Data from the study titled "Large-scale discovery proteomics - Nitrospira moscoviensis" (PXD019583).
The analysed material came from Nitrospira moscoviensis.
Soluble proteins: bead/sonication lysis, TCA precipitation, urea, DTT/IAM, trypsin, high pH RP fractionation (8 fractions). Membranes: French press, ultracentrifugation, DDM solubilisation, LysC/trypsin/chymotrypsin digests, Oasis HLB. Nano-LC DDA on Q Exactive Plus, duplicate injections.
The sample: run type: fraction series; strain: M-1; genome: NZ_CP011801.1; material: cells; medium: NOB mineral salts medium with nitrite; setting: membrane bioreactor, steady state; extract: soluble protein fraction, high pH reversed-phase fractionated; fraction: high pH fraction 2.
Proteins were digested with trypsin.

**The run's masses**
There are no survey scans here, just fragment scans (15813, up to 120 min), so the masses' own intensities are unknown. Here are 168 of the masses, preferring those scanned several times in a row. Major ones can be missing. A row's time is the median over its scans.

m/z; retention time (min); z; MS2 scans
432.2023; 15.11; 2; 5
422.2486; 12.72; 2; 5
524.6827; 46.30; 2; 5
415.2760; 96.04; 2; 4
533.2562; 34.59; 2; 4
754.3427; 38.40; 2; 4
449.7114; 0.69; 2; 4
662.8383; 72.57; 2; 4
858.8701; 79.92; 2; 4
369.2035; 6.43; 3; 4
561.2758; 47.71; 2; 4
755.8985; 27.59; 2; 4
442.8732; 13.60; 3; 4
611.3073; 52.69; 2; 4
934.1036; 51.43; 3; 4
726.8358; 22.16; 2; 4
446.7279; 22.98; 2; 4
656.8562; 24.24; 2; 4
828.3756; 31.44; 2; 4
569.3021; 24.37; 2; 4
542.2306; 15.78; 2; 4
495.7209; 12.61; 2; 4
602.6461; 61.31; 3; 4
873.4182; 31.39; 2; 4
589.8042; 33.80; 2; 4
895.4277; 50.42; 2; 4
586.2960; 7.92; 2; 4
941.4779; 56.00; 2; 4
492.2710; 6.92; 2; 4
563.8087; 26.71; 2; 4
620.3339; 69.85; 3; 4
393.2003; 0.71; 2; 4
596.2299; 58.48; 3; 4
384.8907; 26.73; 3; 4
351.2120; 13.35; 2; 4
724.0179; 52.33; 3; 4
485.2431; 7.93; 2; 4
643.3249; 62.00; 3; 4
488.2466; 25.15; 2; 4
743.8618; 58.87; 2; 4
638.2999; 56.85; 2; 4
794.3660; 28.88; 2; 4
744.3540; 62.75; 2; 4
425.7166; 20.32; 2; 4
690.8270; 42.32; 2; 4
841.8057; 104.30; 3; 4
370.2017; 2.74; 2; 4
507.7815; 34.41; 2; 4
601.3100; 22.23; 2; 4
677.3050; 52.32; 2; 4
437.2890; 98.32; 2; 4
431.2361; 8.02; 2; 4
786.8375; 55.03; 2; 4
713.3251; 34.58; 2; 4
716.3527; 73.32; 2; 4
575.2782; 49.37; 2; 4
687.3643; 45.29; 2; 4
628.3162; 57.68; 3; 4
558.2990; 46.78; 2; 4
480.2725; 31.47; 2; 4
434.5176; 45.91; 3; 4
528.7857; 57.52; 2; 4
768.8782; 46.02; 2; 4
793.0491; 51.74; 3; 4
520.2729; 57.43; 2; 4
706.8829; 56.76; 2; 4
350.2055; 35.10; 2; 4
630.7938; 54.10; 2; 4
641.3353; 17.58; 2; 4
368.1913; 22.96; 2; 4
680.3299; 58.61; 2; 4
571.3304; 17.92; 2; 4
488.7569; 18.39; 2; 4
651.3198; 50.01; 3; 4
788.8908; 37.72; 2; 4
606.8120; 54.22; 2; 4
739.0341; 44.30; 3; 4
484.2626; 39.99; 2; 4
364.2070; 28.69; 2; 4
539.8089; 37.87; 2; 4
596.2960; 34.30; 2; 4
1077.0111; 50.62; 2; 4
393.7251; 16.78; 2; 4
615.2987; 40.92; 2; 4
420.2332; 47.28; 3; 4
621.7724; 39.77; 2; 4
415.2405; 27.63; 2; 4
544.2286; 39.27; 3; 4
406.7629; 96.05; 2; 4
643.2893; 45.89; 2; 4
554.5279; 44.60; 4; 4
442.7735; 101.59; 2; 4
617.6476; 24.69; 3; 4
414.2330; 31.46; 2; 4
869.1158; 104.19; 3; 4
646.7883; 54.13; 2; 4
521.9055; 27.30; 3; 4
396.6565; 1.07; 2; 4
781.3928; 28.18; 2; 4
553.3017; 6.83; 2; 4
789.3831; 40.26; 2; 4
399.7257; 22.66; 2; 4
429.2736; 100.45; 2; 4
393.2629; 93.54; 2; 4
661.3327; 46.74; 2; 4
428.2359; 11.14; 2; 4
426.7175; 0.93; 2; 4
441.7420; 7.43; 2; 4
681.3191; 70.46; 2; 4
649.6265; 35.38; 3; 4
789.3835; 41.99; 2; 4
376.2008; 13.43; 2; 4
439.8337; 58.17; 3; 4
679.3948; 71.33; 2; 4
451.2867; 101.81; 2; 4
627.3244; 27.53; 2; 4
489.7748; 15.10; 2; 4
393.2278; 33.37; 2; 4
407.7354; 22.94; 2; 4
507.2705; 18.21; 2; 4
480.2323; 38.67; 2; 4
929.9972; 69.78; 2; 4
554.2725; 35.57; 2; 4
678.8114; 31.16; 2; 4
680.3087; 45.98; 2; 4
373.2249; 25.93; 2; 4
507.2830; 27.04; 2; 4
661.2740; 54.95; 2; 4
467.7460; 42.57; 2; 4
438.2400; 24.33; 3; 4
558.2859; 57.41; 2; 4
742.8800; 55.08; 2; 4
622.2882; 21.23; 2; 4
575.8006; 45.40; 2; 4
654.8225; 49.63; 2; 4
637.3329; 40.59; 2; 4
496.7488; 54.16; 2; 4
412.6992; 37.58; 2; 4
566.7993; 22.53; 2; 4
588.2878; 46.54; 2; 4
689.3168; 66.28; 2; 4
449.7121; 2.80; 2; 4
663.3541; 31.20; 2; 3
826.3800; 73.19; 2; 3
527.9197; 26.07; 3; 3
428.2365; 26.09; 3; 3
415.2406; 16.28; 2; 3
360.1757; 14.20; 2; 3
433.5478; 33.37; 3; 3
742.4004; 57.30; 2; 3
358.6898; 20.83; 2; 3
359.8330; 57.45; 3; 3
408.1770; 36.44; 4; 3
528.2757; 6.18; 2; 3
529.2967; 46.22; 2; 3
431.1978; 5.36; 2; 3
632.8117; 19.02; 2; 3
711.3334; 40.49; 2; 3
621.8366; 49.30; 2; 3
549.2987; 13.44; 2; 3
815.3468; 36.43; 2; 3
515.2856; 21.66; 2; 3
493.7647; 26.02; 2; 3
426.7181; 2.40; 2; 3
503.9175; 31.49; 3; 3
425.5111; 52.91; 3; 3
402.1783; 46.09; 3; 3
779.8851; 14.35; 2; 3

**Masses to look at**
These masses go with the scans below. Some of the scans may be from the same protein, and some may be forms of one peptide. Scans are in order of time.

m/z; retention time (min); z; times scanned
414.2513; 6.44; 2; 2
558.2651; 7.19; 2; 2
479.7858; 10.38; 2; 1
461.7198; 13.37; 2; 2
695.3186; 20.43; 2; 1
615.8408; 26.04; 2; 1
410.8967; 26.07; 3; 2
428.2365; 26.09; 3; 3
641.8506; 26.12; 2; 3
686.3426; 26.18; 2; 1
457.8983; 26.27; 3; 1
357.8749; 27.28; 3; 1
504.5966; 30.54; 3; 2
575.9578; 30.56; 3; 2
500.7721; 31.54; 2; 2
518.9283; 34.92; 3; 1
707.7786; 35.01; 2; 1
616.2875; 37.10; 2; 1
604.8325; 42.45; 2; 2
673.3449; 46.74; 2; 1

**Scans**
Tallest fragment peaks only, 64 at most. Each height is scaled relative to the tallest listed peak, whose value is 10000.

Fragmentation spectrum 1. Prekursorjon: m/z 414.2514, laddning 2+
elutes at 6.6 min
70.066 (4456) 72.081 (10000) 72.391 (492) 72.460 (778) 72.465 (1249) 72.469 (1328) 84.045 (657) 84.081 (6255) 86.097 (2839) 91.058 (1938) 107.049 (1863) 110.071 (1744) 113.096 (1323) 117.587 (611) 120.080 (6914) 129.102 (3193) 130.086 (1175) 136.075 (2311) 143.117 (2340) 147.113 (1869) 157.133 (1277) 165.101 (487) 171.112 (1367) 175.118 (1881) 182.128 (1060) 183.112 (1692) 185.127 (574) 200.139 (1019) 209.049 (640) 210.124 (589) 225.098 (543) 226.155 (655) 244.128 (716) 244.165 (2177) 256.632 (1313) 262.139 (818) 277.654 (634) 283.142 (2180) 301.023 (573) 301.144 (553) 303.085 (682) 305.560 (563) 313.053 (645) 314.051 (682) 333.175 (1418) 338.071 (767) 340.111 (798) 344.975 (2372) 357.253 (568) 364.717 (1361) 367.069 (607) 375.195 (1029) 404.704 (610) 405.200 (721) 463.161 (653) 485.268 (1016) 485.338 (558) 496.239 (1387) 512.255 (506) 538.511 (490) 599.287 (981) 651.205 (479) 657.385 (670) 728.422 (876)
Assignments: y1 147.113 | y2 244.165 | y3 357.253 | y4 485.338 | y6 657.385 | y7 728.422 | y7^2+ 364.717 | b2 171.112 | y1-18 129.102 | y1-17 130.086 | y2-18 226.155 | b3-18 210.124 | a2 143.117 | a3 200.139 | immonium P 70.066 | immonium V 72.081 | immonium K-17 84.081 | immonium L/I 86.097
Best hit: VAGDKLPK - 0.99
Source protein: PDZ domain-containing protein (NITMOv2_0141, A0A0K2G6I2)

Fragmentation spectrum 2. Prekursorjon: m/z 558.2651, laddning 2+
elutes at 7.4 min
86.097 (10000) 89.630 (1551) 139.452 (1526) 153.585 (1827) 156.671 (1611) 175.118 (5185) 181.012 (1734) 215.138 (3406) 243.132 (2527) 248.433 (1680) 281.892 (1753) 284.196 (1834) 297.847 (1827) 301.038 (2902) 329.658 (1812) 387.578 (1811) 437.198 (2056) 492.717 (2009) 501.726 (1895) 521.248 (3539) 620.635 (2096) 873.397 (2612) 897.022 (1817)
Assignments: y1 175.118 | y5 521.248 | y6^2+ 329.658 | y9 873.397 | y9^2+ 437.198 | y10^2+ 501.726 | b2 243.132 | y10-18^2+ 492.717 | a2 215.138 | immonium L/I 86.097
Best hit: IEGTGHSAGMR - 0.99
Source protein: Putative Phosphatidylinositol alpha-mannosyltransferase (NITMOv2_3525, A0A0K2GH39)

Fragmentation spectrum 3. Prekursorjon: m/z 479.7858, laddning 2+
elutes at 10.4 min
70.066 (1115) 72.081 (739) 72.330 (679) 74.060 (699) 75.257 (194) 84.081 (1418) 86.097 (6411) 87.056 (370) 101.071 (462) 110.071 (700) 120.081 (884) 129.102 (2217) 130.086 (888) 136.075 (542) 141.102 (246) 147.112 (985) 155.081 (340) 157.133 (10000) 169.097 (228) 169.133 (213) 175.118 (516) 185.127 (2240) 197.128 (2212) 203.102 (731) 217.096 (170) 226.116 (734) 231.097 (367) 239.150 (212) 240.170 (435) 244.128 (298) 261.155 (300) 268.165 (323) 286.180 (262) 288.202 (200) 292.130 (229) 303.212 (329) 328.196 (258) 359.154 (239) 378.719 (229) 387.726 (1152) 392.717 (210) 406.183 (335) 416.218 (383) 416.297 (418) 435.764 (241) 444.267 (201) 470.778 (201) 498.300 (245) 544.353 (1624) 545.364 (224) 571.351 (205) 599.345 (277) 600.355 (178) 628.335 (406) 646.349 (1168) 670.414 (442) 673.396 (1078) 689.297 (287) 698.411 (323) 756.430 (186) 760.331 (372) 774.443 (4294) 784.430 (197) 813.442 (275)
Assignments: y1 147.112 | y2 303.212 | y3 416.297 | y4 544.353 | y5 673.396 | y6 774.443 | y6^2+ 387.726 | y7^2+ 444.267 | b2 185.127 | y1-18 129.102 | y1-17 130.086 | y5-18^2+ 328.196 | y6-18 756.430 | y6-18^2+ 378.719 | b3-18 268.165 | a2 157.133 | precursor-18^2+ 470.778 | TE-28 internal 203.102 | TE internal 231.097 | TEQ internal 359.154 | immonium T 74.060 | immonium K-17 84.081 | immonium L/I 86.097 | immonium Q 101.071
Best hit: AITEQIRK - 0.99
Source protein: Nif-specific regulatory protein NifA (nifA, A0A0K2GIZ6)

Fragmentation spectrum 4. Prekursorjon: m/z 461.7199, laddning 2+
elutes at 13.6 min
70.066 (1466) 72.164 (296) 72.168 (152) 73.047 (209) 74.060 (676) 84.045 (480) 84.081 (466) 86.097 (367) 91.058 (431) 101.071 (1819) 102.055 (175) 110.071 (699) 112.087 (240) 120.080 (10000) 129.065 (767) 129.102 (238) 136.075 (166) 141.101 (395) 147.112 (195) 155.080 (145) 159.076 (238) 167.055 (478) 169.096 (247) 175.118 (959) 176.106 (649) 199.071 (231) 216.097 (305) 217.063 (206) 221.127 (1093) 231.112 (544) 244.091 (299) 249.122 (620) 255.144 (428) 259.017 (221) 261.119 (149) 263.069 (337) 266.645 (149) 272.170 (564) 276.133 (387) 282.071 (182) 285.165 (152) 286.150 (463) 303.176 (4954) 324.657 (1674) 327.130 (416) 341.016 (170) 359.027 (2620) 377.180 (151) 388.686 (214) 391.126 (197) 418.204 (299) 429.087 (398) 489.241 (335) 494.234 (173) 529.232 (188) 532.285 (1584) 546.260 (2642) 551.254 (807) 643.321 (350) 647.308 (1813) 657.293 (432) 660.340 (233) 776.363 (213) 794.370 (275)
Assignments: y1 175.118 | y2 303.176 | y3 418.204 | y4 489.241 | y5 546.260 | y6 647.308 | y7 794.370 | b2 129.065 | b3 276.133 | b4 377.180 | y2-18 285.165 | y2-17 286.150 | y5-17 529.232 | y7-18 776.363 | y7-18^2+ 388.686 | a2 101.071 | TG internal 159.076 | DQ-28 internal 216.097 | FT-28 internal 221.127 | FT-18 internal 231.112 | DQ internal 244.091 | FT internal 249.122 | immonium T 74.060 | immonium Q-17 84.045 | immonium R-17 112.087 | immonium F 120.080
Best hit: GAFTGADQR - 0.99
Source protein: Nif-specific regulatory protein NifA (nifA, A0A0K2GIZ6)

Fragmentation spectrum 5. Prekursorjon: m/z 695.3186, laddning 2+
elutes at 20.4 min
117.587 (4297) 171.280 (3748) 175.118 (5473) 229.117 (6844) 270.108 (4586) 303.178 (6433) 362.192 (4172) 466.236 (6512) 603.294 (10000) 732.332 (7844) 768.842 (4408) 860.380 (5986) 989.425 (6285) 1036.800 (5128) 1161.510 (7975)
Assignments: y1 175.118 | y3 303.178 | y4 466.236 | y5 603.294 | y6 732.332 | y7 860.380 | y8 989.425 | y10 1161.510 | b2 229.117
Best hit: IDTAEQEHYAGR - 0.99
Source protein: Uncharacterized protein (NITMOv2_0252, A0A0K2G6U1)

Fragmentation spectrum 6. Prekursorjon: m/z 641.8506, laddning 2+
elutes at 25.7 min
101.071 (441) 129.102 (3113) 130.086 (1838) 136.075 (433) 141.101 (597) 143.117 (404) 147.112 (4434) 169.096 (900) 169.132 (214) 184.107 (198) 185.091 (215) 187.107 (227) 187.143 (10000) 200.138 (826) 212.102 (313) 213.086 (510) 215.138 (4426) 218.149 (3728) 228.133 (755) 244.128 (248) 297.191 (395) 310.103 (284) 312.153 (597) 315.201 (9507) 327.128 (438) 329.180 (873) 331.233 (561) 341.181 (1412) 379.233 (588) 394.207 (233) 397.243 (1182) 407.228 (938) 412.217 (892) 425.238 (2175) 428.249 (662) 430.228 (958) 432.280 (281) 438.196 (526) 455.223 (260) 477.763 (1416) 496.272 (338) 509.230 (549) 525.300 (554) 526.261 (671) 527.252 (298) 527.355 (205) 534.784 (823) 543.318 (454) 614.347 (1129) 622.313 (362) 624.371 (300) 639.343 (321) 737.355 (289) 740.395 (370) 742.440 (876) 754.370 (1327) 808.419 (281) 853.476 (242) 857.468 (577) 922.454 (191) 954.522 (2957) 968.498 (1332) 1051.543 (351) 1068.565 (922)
Assignments: y1 147.112 | y2 218.149 | y3 315.201 | y4 430.228 | y6 614.347 | y7 742.440 | y8 857.468 | y9 954.522 | y9^2+ 477.763 | y10 1068.565 | y10^2+ 534.784 | b2 215.138 | b3 329.180 | b7 740.395 | b8 853.476 | b9 968.498 | y1-18 129.102 | y1-17 130.086 | y2-18 200.138 | y3-18 297.191 | y4-18 412.217 | y5-18 525.300 | y10-17 1051.543 | b3-17 312.153 | a2 187.143 | PA-28 internal 141.101 | PA internal 169.096 | NP-28 internal 184.107 | PD-28 internal 185.091 | NP internal 212.102 | PD internal 213.086 | LN internal 228.133 | DK internal 244.128 | NPD internal 327.128 | PDK internal 341.181 | DKAI internal 428.249 | NPDK internal 455.223
Best hit: TLNPDKAIDPAK - 0.99
Source protein: Putative ferredoxin-like protein YfhL (yfhL, A0A0K2GAZ5)

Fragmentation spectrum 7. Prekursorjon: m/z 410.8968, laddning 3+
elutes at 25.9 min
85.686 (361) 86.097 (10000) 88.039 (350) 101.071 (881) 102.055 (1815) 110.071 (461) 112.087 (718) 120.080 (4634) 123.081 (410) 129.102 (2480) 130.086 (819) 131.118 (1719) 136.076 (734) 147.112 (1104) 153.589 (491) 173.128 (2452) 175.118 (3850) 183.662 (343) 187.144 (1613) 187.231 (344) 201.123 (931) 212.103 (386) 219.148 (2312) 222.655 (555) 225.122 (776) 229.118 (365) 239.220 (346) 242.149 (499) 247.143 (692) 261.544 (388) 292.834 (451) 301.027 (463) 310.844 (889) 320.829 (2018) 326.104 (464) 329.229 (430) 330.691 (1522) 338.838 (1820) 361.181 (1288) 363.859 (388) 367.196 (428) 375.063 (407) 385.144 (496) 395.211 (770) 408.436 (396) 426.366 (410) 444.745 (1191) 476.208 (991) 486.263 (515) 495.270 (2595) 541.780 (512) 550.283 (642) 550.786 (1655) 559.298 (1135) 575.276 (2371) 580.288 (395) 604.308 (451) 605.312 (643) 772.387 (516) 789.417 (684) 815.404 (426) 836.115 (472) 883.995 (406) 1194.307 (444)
Assignments: y1 175.118 | y3^2+ 222.655 | y5^2+ 330.691 | y6 789.417 | y6^2+ 395.211 | y7^2+ 444.745 | y8^2+ 495.270 | y9^2+ 559.298 | b2 242.149 | y6-17 772.387 | y8-18^2+ 486.263 | y9-17^2+ 550.786 | b2-17 225.122 | immonium L/I 86.097 | immonium Q 101.071 | immonium E 102.055 | immonium R-17 112.087
Best hit: LQTVESEIRR - 0.99
Source protein: Polymerase nucleotidyl transferase domain-containing protein (NITMOv2_3208, A0A0K2GG52)

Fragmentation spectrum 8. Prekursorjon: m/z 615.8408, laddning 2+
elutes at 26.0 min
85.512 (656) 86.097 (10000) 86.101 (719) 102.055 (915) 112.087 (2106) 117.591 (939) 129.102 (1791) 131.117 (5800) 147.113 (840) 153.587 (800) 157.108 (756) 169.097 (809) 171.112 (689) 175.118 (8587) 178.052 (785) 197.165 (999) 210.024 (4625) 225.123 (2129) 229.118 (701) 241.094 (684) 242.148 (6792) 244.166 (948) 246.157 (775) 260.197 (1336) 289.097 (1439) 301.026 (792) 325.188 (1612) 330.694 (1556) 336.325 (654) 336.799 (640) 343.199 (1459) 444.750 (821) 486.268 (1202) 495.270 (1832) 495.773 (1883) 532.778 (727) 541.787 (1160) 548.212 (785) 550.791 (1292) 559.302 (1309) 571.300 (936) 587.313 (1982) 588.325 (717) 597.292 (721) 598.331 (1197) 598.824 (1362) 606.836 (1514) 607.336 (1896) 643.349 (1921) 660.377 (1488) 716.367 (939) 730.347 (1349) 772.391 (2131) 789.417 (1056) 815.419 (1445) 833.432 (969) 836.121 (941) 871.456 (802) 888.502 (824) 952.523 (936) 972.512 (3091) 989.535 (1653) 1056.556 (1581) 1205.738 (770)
Same neutral mass as scan 7, in a different charge state and at about the same time. Recurring here: that scan's b2, y1, y5^2+, y6, y7^2+, y8^2+ and y9^2+.
Assignments: y1 175.118 | y5 660.377 | y5^2+ 330.694 | y6 789.417 | y7 888.502 | y7^2+ 444.750 | y8 989.535 | y8^2+ 495.270 | y9^2+ 559.302 | b2 242.148 | b3 343.199 | b5 571.300 | b9 1056.556 | y1-18 157.108 | y5-17 643.349 | y6-17 772.391 | y7-17 871.456 | y8-17 972.512 | y8-18^2+ 486.268 | y9-17^2+ 550.791 | b2-17 225.123 | b3-18 325.188 | precursor-18^2+ 606.836 | precursor-17^2+ 607.336 | VE internal 229.118 | immonium L/I 86.097 | immonium E 102.055 | immonium R-17 112.087 | y8^2+ 13C 495.773
Best hit: LQTVESEIRR - 0.99
Source protein: Polymerase nucleotidyl transferase domain-containing protein (NITMOv2_3208, A0A0K2GG52)

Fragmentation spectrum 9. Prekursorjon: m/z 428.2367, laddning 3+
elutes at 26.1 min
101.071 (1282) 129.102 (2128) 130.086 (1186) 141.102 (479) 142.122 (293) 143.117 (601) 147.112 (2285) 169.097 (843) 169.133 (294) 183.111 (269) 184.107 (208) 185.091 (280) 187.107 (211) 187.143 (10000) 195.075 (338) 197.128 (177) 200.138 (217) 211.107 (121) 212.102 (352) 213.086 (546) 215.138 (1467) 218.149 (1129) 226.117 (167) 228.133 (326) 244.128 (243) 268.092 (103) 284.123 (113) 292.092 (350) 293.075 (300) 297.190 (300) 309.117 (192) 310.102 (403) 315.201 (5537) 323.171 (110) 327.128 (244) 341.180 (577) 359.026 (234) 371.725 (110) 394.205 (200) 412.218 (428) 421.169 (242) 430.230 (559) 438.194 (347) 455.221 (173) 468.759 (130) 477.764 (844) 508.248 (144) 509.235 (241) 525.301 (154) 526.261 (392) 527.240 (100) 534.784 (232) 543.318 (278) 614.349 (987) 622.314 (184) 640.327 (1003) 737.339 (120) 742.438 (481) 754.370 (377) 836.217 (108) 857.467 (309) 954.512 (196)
The same neutral mass as scan 6, at another charge and at about the same time. Shared peaks include scan 6's y3, y4, y6, y7, y8, y9, y9^2+ and y10^2+.
Assignments: y1 147.112 | y2 218.149 | y3 315.201 | y4 430.230 | y5 543.318 | y6 614.349 | y7 742.438 | y7^2+ 371.725 | y8 857.467 | y9 954.512 | y9^2+ 477.764 | y10^2+ 534.784 | b2 215.138 | y1-18 129.102 | y1-17 130.086 | y2-18 200.138 | y3-18 297.190 | y4-18 412.218 | y5-18 525.301 | y9-18^2+ 468.759 | b2-18 197.128 | a2 187.143 | PA-28 internal 141.102 | PA internal 169.097 | NP-28 internal 184.107 | PD-28 internal 185.091 | NP internal 212.102 | PD internal 213.086 | LN internal 228.133 | DK internal 244.128 | DPA internal 284.123 | NPD internal 327.128 | PDK internal 341.180 | NPDK internal 455.221 | PDKAID internal 640.327
Best hit: TLNPDKAIDPAK - 0.99
Source protein: Putative ferredoxin-like protein YfhL (yfhL, A0A0K2GAZ5)

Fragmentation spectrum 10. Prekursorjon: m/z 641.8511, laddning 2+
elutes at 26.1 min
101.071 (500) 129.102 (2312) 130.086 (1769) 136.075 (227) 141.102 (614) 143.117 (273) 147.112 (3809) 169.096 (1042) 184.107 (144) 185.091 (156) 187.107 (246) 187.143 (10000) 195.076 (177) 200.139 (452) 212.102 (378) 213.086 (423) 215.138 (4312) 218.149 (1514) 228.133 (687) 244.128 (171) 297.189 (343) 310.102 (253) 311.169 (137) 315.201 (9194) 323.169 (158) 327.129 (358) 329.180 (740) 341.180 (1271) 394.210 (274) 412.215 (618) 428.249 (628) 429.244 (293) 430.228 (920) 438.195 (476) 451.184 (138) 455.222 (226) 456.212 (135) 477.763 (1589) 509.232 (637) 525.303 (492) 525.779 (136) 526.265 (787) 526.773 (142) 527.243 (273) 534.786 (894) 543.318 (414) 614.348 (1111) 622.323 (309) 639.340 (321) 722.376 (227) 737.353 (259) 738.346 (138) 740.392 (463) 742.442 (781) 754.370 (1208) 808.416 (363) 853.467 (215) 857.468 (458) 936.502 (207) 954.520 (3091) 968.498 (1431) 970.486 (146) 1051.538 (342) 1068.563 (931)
The same neutral mass as scan 9, in a different charge state and at about the same time. Shared peaks include scan 9's y3, y4, y6, y7, y8, y9, y9^2+ and y10^2+.
Assignments: y1 147.112 | y2 218.149 | y3 315.201 | y4 430.228 | y6 614.348 | y7 742.442 | y8 857.468 | y9 954.520 | y9^2+ 477.763 | y10 1068.563 | y10^2+ 534.786 | b2 215.138 | b3 329.180 | b7 740.392 | b8 853.467 | b9 968.498 | y1-18 129.102 | y1-17 130.086 | y2-18 200.139 | y3-18 297.189 | y4-18 412.215 | y5-18 525.303 | y9-18 936.502 | y10-17 1051.538 | y10-18^2+ 525.779 | b3-18 311.169 | b7-18 722.376 | a2 187.143 | PA-28 internal 141.102 | PA internal 169.096 | NP-28 internal 184.107 | PD-28 internal 185.091 | NP internal 212.102 | PD internal 213.086 | LN internal 228.133 | DK internal 244.128 | NPD internal 327.129 | PDK internal 341.180 | DKAI internal 428.249 | NPDK internal 455.222
Best hit: TLNPDKAIDPAK - 0.99
Source protein: Putative ferredoxin-like protein YfhL (yfhL, A0A0K2GAZ5)

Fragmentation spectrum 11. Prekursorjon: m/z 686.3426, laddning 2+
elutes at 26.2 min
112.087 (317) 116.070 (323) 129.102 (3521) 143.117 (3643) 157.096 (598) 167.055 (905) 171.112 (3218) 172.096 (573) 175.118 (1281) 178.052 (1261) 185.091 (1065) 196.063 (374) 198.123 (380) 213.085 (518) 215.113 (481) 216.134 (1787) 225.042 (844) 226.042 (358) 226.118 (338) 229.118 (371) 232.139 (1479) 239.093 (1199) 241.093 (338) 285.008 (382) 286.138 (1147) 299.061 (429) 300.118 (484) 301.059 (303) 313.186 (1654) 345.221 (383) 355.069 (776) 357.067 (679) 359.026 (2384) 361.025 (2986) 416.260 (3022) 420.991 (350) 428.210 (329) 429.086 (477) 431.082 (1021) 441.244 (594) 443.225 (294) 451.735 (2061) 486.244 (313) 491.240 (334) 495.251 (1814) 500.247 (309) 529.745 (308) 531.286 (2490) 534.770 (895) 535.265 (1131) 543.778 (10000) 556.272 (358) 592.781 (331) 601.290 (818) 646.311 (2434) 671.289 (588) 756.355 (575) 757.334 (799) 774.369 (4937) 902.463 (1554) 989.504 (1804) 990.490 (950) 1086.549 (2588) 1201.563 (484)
Assignments: y1 175.118 | y2 232.139 | y3 345.221 | y4 416.260 | y5 531.286 | y6 646.311 | y7 774.369 | y8 902.463 | y8^2+ 451.735 | y9 989.504 | y9^2+ 495.251 | y10 1086.549 | y10^2+ 543.778 | y11 1201.563 | y11^2+ 601.290 | b2 171.112 | b3 286.138 | y2-17 215.113 | y7-18 756.355 | y8-17^2+ 443.225 | y9-18^2+ 486.244 | y10-18^2+ 534.770 | y10-17^2+ 535.265 | y11-17^2+ 592.781 | a2 143.117 | PS-28 internal 157.096 | PS internal 185.091 | SK-18 internal 198.123 | DP internal 213.085 | SK internal 216.134 | LD internal 229.118 | DPS internal 300.118 | PSK internal 313.186 | DPSK internal 428.210 | PSKQ internal 441.244 | PSKQD internal 556.272 | immonium R-17 112.087
Best hit: GLDPSKQDDAIGR - 0.99
Source protein: Dyp-type peroxidase (NITMOv2_0083, A0A0K2G6G9)

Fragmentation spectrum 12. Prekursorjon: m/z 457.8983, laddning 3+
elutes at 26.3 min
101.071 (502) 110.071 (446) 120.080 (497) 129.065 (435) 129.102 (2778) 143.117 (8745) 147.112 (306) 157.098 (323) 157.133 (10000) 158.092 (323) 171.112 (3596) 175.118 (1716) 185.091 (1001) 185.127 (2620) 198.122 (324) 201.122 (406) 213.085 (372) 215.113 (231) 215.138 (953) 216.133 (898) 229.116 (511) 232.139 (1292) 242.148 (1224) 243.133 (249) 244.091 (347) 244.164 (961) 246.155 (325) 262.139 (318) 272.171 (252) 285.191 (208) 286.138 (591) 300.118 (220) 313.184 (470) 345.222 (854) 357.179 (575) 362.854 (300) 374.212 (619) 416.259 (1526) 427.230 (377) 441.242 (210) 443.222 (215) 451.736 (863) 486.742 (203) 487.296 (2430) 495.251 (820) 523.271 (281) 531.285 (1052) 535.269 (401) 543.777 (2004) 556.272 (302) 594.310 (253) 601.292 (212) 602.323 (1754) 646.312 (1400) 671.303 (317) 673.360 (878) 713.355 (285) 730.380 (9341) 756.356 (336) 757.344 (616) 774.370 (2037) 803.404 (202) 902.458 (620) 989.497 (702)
The same neutral mass as scan 11, at another charge and at about the same time. Recurring here: that scan's y6, y7, y8, y8^2+, y9, y9^2+, y10^2+ and y11^2+.
Assignments: y1 175.118 | y2 232.139 | y3 345.222 | y4 416.259 | y5 531.285 | y6 646.312 | y7 774.370 | y8 902.458 | y8^2+ 451.736 | y9 989.497 | y9^2+ 495.251 | y10^2+ 543.777 | y10^3+ 362.854 | y11^2+ 601.292 | b2 171.112 | b3 286.138 | y1-17 158.092 | y2-17 215.113 | y7-18 756.356 | y7-17 757.344 | y8-17^2+ 443.222 | y9-17^2+ 486.742 | y10-17^2+ 535.269 | a2 143.117 | PS-28 internal 157.098 | PS internal 185.091 | SK-18 internal 198.122 | LD-28 internal 201.122 | DP internal 213.085 | SK internal 216.133 | LD internal 229.116 | QD internal 244.091 | DPS internal 300.118 | PSKQ internal 441.242 | PSKQD internal 556.272 | immonium Q 101.071
Best hit: GLDPSKQDDAIGR - 0.99
Source protein: Dyp-type peroxidase (NITMOv2_0083, A0A0K2G6G9)
Apparently also in the isolation window: ALGADLQAR (2+, m/z 457.75): b2 185.127 | b3 242.148 | y2 246.155 | b4 313.184 | y3 374.212 | y4 487.296 | y5 602.323 | y6 673.360 | y7 730.380

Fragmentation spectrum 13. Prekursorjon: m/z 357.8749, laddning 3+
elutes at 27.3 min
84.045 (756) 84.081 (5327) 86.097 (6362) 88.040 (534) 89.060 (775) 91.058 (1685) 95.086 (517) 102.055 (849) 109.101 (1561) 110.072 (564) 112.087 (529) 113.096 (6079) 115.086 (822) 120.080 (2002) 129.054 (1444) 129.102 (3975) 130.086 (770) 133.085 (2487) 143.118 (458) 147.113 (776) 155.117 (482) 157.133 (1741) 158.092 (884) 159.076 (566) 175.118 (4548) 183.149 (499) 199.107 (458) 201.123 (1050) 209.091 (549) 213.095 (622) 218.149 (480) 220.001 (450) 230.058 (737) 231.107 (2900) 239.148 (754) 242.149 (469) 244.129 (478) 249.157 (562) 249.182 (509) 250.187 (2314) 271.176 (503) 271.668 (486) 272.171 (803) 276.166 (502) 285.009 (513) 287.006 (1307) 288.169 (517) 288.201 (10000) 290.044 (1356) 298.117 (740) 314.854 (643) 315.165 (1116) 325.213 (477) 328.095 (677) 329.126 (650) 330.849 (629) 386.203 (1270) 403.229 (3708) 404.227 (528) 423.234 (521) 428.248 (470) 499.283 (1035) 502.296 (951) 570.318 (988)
Assignments: y1 175.118 | y2 288.201 | y3 403.229 | y4 502.296 | b4 428.248 | b5 499.283 | b6 570.318 | y1-17 158.092 | y2-17 271.176 | y3-17 386.203 | a2 157.133 | AAV internal 242.149 | KDA internal 315.165 | immonium K-17 84.081 | immonium L/I 86.097 | immonium D 88.040 | immonium R-17 112.087
Best hit: ALKDAAVDLR - 0.99
Source protein: Shikimate dehydrogenase (NADP(+)) (aroE, A0A0K2G7A2)

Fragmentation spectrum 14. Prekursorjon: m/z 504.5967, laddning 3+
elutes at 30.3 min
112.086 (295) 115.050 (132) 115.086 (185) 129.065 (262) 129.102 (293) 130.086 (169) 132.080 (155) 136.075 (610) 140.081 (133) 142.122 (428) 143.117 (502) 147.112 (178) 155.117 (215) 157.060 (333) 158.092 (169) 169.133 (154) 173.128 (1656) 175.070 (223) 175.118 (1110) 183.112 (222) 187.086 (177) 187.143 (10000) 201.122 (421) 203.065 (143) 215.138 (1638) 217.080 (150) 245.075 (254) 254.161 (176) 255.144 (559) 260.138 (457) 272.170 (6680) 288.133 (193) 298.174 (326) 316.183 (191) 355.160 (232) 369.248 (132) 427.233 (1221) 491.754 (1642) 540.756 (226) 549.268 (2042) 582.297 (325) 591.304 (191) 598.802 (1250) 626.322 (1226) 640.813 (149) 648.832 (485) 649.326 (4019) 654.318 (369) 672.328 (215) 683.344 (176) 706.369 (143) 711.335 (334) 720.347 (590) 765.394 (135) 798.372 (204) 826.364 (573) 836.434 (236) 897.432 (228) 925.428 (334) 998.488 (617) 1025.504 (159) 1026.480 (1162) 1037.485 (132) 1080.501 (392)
Assignments: nothing assigned
Best hit: no reliable match

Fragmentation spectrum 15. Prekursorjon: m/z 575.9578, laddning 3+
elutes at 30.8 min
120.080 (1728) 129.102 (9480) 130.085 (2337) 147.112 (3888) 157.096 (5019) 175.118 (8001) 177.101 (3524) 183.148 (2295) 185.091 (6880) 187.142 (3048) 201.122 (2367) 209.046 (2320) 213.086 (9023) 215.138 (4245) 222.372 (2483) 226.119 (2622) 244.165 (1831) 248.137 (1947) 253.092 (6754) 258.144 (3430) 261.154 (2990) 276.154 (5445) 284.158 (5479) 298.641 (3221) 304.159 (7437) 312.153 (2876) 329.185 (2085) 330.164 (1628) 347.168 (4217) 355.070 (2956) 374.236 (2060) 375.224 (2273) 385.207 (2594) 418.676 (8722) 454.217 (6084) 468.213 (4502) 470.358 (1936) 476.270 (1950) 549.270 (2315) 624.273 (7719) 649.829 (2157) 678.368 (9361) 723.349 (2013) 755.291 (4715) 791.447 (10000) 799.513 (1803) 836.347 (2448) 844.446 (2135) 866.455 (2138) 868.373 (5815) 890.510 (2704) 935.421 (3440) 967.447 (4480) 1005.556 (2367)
Assignments: y1 147.112 | y2 276.154 | y3 375.224 | y4 476.270 | y6 678.368 | y7 791.447 | y8 890.510 | y9 1005.556 | b2 253.092 | b6 624.273 | b8 836.347 | b8^2+ 418.676 | b9 935.421 | b9^2+ 468.213 | y1-18 129.102 | y1-17 130.085 | y2-18 258.144 | GAP internal 226.119 | PDV internal 312.153 | TVE internal 330.164
Best hit: HDKDGAPDVITTTVEK - 0.99
Source protein: NADH-quinone oxidoreductase subunit B (nuoB, A0A0K2G6K9)

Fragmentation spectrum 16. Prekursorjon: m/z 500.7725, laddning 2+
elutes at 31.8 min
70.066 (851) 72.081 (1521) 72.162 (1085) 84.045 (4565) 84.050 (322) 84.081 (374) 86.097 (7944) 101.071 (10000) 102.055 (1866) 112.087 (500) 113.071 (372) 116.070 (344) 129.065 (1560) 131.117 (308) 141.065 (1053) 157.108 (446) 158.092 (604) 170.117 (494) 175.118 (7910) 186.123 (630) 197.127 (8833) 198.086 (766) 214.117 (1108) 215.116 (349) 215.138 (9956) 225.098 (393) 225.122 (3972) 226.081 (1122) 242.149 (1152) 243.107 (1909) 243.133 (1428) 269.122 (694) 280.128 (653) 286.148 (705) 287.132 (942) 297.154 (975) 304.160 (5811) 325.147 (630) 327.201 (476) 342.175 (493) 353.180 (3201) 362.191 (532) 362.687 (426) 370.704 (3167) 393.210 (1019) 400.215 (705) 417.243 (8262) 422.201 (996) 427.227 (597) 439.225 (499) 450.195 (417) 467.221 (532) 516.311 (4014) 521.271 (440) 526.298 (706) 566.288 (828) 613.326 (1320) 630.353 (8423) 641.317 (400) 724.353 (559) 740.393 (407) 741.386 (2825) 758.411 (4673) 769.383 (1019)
Assignments: y1 175.118 | y2 304.160 | y3 417.243 | y4 516.311 | y5 630.353 | y6 758.411 | b2 243.133 | y1-18 157.108 | y1-17 158.092 | y2-18 286.148 | y2-17 287.132 | y3-17 400.215 | y5-17 613.326 | y6-17 741.386 | y6-18^2+ 370.704 | b2-18 225.122 | b3-18 353.180 | b4-18 467.221 | b5-18 566.288 | a1 102.055 | a2 215.138 | NV-28 internal 186.123 | NV internal 214.117 | LQ internal 242.149 | QN internal 243.107 | NVI internal 327.201 | QNV internal 342.175 | immonium V 72.081 | immonium E-18 84.045 | immonium L/I 86.097 | immonium Q 101.071 | immonium R-17 112.087
Best hit: ELQNVIER - 0.99
Source protein: Nif-specific regulatory protein NifA (nifA, A0A0K2GIZ6)

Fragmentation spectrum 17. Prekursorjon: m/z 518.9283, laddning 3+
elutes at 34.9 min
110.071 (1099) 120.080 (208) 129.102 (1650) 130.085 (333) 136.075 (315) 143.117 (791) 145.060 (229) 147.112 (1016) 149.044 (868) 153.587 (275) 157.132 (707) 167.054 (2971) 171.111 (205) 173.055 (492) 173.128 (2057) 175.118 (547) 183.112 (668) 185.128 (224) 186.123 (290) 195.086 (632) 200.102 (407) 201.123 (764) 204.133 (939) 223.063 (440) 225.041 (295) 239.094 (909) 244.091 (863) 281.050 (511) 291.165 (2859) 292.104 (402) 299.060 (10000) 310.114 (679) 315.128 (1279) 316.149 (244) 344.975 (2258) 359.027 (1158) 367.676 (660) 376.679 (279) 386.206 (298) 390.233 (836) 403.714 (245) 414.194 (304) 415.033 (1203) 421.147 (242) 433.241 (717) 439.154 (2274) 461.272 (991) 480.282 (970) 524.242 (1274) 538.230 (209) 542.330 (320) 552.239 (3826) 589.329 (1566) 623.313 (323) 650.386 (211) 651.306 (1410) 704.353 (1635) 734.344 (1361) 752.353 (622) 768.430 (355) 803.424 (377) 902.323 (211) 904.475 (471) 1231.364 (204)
Assignments: y1 147.112 | y2 204.133 | y3 291.165 | y4 390.233 | y5 461.272 | y7 589.329 | y8 704.353 | y9 803.424 | y10 904.475 | b2 195.086 | b3 310.114 | b4 439.154 | b5 552.239 | b6 651.306 | b7 752.353 | b7^2+ 376.679 | y1-18 129.102 | y1-17 130.085 | y2-18 186.123 | b3-18 292.104 | b4-18 421.147 | b7-18 734.344 | b7-18^2+ 367.676 | a5 524.242 | a6 623.313 | GAA internal 200.102 | DGA internal 244.091 | DGAA internal 315.128 | TVD internal 316.149 | immonium H 110.071
Best hit: HGDEIVTVDGAAVSGK - 0.99
Source protein: PDZ domain-containing protein (NITMOv2_0141, A0A0K2G6I2)

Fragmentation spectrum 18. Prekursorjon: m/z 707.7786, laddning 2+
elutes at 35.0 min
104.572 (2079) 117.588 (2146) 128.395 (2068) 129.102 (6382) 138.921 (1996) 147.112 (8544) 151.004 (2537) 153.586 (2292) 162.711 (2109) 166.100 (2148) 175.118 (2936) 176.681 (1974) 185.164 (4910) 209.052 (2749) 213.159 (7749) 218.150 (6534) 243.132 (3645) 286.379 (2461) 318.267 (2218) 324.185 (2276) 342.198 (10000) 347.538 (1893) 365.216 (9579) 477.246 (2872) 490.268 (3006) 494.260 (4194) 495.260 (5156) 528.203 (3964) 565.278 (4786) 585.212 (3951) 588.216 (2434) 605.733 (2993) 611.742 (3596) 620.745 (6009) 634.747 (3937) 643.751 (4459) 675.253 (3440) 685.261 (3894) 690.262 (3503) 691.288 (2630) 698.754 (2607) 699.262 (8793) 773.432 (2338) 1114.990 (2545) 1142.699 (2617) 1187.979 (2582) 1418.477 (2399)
Assignments: nothing assigned
Best hit: no confident match

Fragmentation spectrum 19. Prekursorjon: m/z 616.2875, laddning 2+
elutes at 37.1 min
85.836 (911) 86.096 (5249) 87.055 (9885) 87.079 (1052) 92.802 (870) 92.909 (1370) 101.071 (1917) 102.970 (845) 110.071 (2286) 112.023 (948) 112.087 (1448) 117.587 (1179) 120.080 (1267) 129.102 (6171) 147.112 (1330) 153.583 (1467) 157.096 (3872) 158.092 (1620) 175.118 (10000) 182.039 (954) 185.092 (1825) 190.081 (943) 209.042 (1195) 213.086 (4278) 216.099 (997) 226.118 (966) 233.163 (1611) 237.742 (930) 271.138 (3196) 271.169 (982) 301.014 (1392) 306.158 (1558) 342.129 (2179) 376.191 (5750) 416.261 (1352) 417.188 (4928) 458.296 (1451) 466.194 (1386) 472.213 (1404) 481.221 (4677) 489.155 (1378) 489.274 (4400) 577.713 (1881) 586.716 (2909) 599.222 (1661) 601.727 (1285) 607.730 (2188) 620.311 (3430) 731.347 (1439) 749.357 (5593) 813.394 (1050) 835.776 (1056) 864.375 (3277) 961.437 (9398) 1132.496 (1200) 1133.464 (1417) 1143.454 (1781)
Assignments: y1 175.118 | y3 376.191 | y4 489.274 | y5 620.311 | y6 749.357 | y7 864.375 | y8 961.437 | y8^2+ 481.221 | y10 1132.496 | b2 157.096 | b3 271.138 | y1-17 158.092 | y6-18 731.347 | y8-18^2+ 472.213 | b5-17 466.194 | a2 129.102 | PD-28 internal 185.092 | PD internal 213.086 | PDE internal 342.129 | immonium L/I 86.096 | immonium N 87.055 | immonium R-17 112.087
Best hit: VGNPDEMLSNR - 0.99
Source protein: D-xylulose 5-phosphate/D-fructose 6-phosphate phosphoketolase (NITMOv2_3892, A0A0K2GHE8)

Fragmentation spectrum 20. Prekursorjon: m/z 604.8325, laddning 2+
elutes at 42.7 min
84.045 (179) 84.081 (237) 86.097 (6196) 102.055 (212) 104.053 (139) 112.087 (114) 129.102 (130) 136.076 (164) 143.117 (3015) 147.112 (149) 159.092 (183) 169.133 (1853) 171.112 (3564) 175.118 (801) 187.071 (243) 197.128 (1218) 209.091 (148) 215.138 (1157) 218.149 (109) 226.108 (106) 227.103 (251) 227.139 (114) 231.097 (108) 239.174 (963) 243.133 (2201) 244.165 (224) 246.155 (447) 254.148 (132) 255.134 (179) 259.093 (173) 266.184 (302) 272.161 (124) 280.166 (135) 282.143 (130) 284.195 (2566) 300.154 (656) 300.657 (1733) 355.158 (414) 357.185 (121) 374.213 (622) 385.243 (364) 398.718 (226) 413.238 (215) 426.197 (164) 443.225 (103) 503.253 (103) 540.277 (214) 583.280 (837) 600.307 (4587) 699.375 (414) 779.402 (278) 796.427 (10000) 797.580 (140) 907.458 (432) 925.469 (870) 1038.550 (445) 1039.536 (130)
Assignments: y1 175.118 | y2 246.155 | y3 374.213 | y4 503.253 | y5 600.307 | y5^2+ 300.657 | y6 699.375 | y7 796.427 | y7^2+ 398.718 | y8 925.469 | y9 1038.550 | b2 171.112 | b3 284.195 | b4 413.238 | y3-17 357.185 | y5-17 583.280 | y7-17 779.402 | y8-18 907.458 | b3-18 266.184 | a2 143.117 | a4 385.243 | PV-28 internal 169.133 | PV internal 197.128 | EP-18 internal 209.091 | LE-28 internal 215.138 | EP internal 227.103 | LE internal 243.133 | PEQ internal 355.158 | PEQA internal 426.197 | immonium E-18 84.045 | immonium L/I 86.097 | immonium E 102.055 | immonium R-17 112.087
Best hit: GILEPVPEQAR - 0.99
Source protein: Dyp-type peroxidase (NITMOv2_0083, A0A0K2G6G9)

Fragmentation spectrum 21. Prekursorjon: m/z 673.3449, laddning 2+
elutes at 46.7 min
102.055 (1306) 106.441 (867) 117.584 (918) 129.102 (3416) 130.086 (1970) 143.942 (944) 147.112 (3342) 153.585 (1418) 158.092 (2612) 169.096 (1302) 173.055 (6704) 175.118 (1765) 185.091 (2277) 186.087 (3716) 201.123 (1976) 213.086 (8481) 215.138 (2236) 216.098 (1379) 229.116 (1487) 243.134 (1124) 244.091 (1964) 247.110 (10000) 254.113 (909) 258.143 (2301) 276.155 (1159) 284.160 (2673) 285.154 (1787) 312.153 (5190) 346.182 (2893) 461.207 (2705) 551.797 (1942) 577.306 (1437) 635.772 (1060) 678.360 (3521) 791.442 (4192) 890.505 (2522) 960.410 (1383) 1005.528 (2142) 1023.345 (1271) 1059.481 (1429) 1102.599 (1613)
Compared with scan 15, this peptide measures about 380.18 Da lighter. Shared peaks include scan 15's y1, y2, y6, y7 and y8. Shifted by that mass: scan 15's b6 to 244.091 (b3 here).
Assignments: y1 147.112 | y2 276.155 | y5 577.306 | y6 678.360 | y7 791.442 | y8 890.505 | y9 1005.528 | y10 1102.599 | y10^2+ 551.797 | b2 173.055 | b3 244.091 | y1-18 129.102 | y1-17 130.086 | y2-18 258.143 | a3 216.098 | PDV internal 312.153 | immonium E 102.055
Best hit: DGAPDVITTTVEK - 0.99
Source protein: NADH-quinone oxidoreductase subunit B (nuoB, A0A0K2G6K9)

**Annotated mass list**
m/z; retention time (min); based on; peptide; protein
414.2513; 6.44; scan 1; VAGDKLPK; PDZ domain-containing protein (A0A0K2G6I2)
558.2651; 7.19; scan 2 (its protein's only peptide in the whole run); IEGTGHSAGMR; Putative Phosphatidylinositol alpha-mannosyltransferase (A0A0K2GH39) (rests on one peptide)
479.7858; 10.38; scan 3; AITEQIRK; nifA
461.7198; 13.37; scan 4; GAFTGADQR; nifA
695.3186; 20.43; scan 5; IDTAEQEHYAGR; Uncharacterized protein (A0A0K2G6U1)
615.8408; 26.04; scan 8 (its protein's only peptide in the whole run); LQTVESEIRR; Polymerase nucleotidyl transferase domain-containing protein (A0A0K2GG52) (rests on one peptide)
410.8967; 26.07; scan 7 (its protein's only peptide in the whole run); LQTVESEIRR; Polymerase nucleotidyl transferase domain-containing protein (A0A0K2GG52) (rests on one peptide)
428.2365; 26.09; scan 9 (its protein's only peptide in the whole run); TLNPDKAIDPAK; yfhL (rests on one peptide)
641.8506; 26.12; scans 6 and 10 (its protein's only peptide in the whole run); TLNPDKAIDPAK; yfhL (rests on one peptide)
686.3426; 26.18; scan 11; GLDPSKQDDAIGR; Dyp-type peroxidase (A0A0K2G6G9)
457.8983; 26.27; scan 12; GLDPSKQDDAIGR; Dyp-type peroxidase (A0A0K2G6G9)
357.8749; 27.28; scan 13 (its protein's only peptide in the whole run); ALKDAAVDLR; aroE (rests on one peptide)
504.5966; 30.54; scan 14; not assigned; -
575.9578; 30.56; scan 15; HDKDGAPDVITTTVEK; nuoB
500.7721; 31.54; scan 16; ELQNVIER; nifA
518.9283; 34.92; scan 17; HGDEIVTVDGAAVSGK; PDZ domain-containing protein (A0A0K2G6I2)
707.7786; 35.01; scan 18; not assigned; -
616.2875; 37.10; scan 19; VGNPDEMLSNR; D-xylulose 5-phosphate/D-fructose 6-phosphate phosphoketolase (A0A0K2GHE8)
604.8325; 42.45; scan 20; GILEPVPEQAR; Dyp-type peroxidase (A0A0K2G6G9)
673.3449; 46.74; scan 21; DGAPDVITTTVEK; nuoB

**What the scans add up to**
- Scans 1 and 17: 2 peptides of PDZ domain-containing protein (NITMOv2_0141, A0A0K2G6I2). These scans cover residues 82-97 and 132-139 of its 150 residues.
- Scans 3, 4 and 16: 3 peptides of Nif-specific regulatory protein NifA (nifA, A0A0K2GIZ6). These scans cover residues 30-37, 273-281 and 417-424 of its 508 residues.
- Scans 11, 12 and 20: 2 peptides of Dyp-type peroxidase (NITMOv2_0083, A0A0K2G6G9). These scans cover residues 7-17 and 176-188 of its 294 residues.
- Scans 15 and 21: 2 peptides of NADH-quinone oxidoreductase subunit B (nuoB, A0A0K2G6K9). These scans cover residues 9-24 of its 175 residues.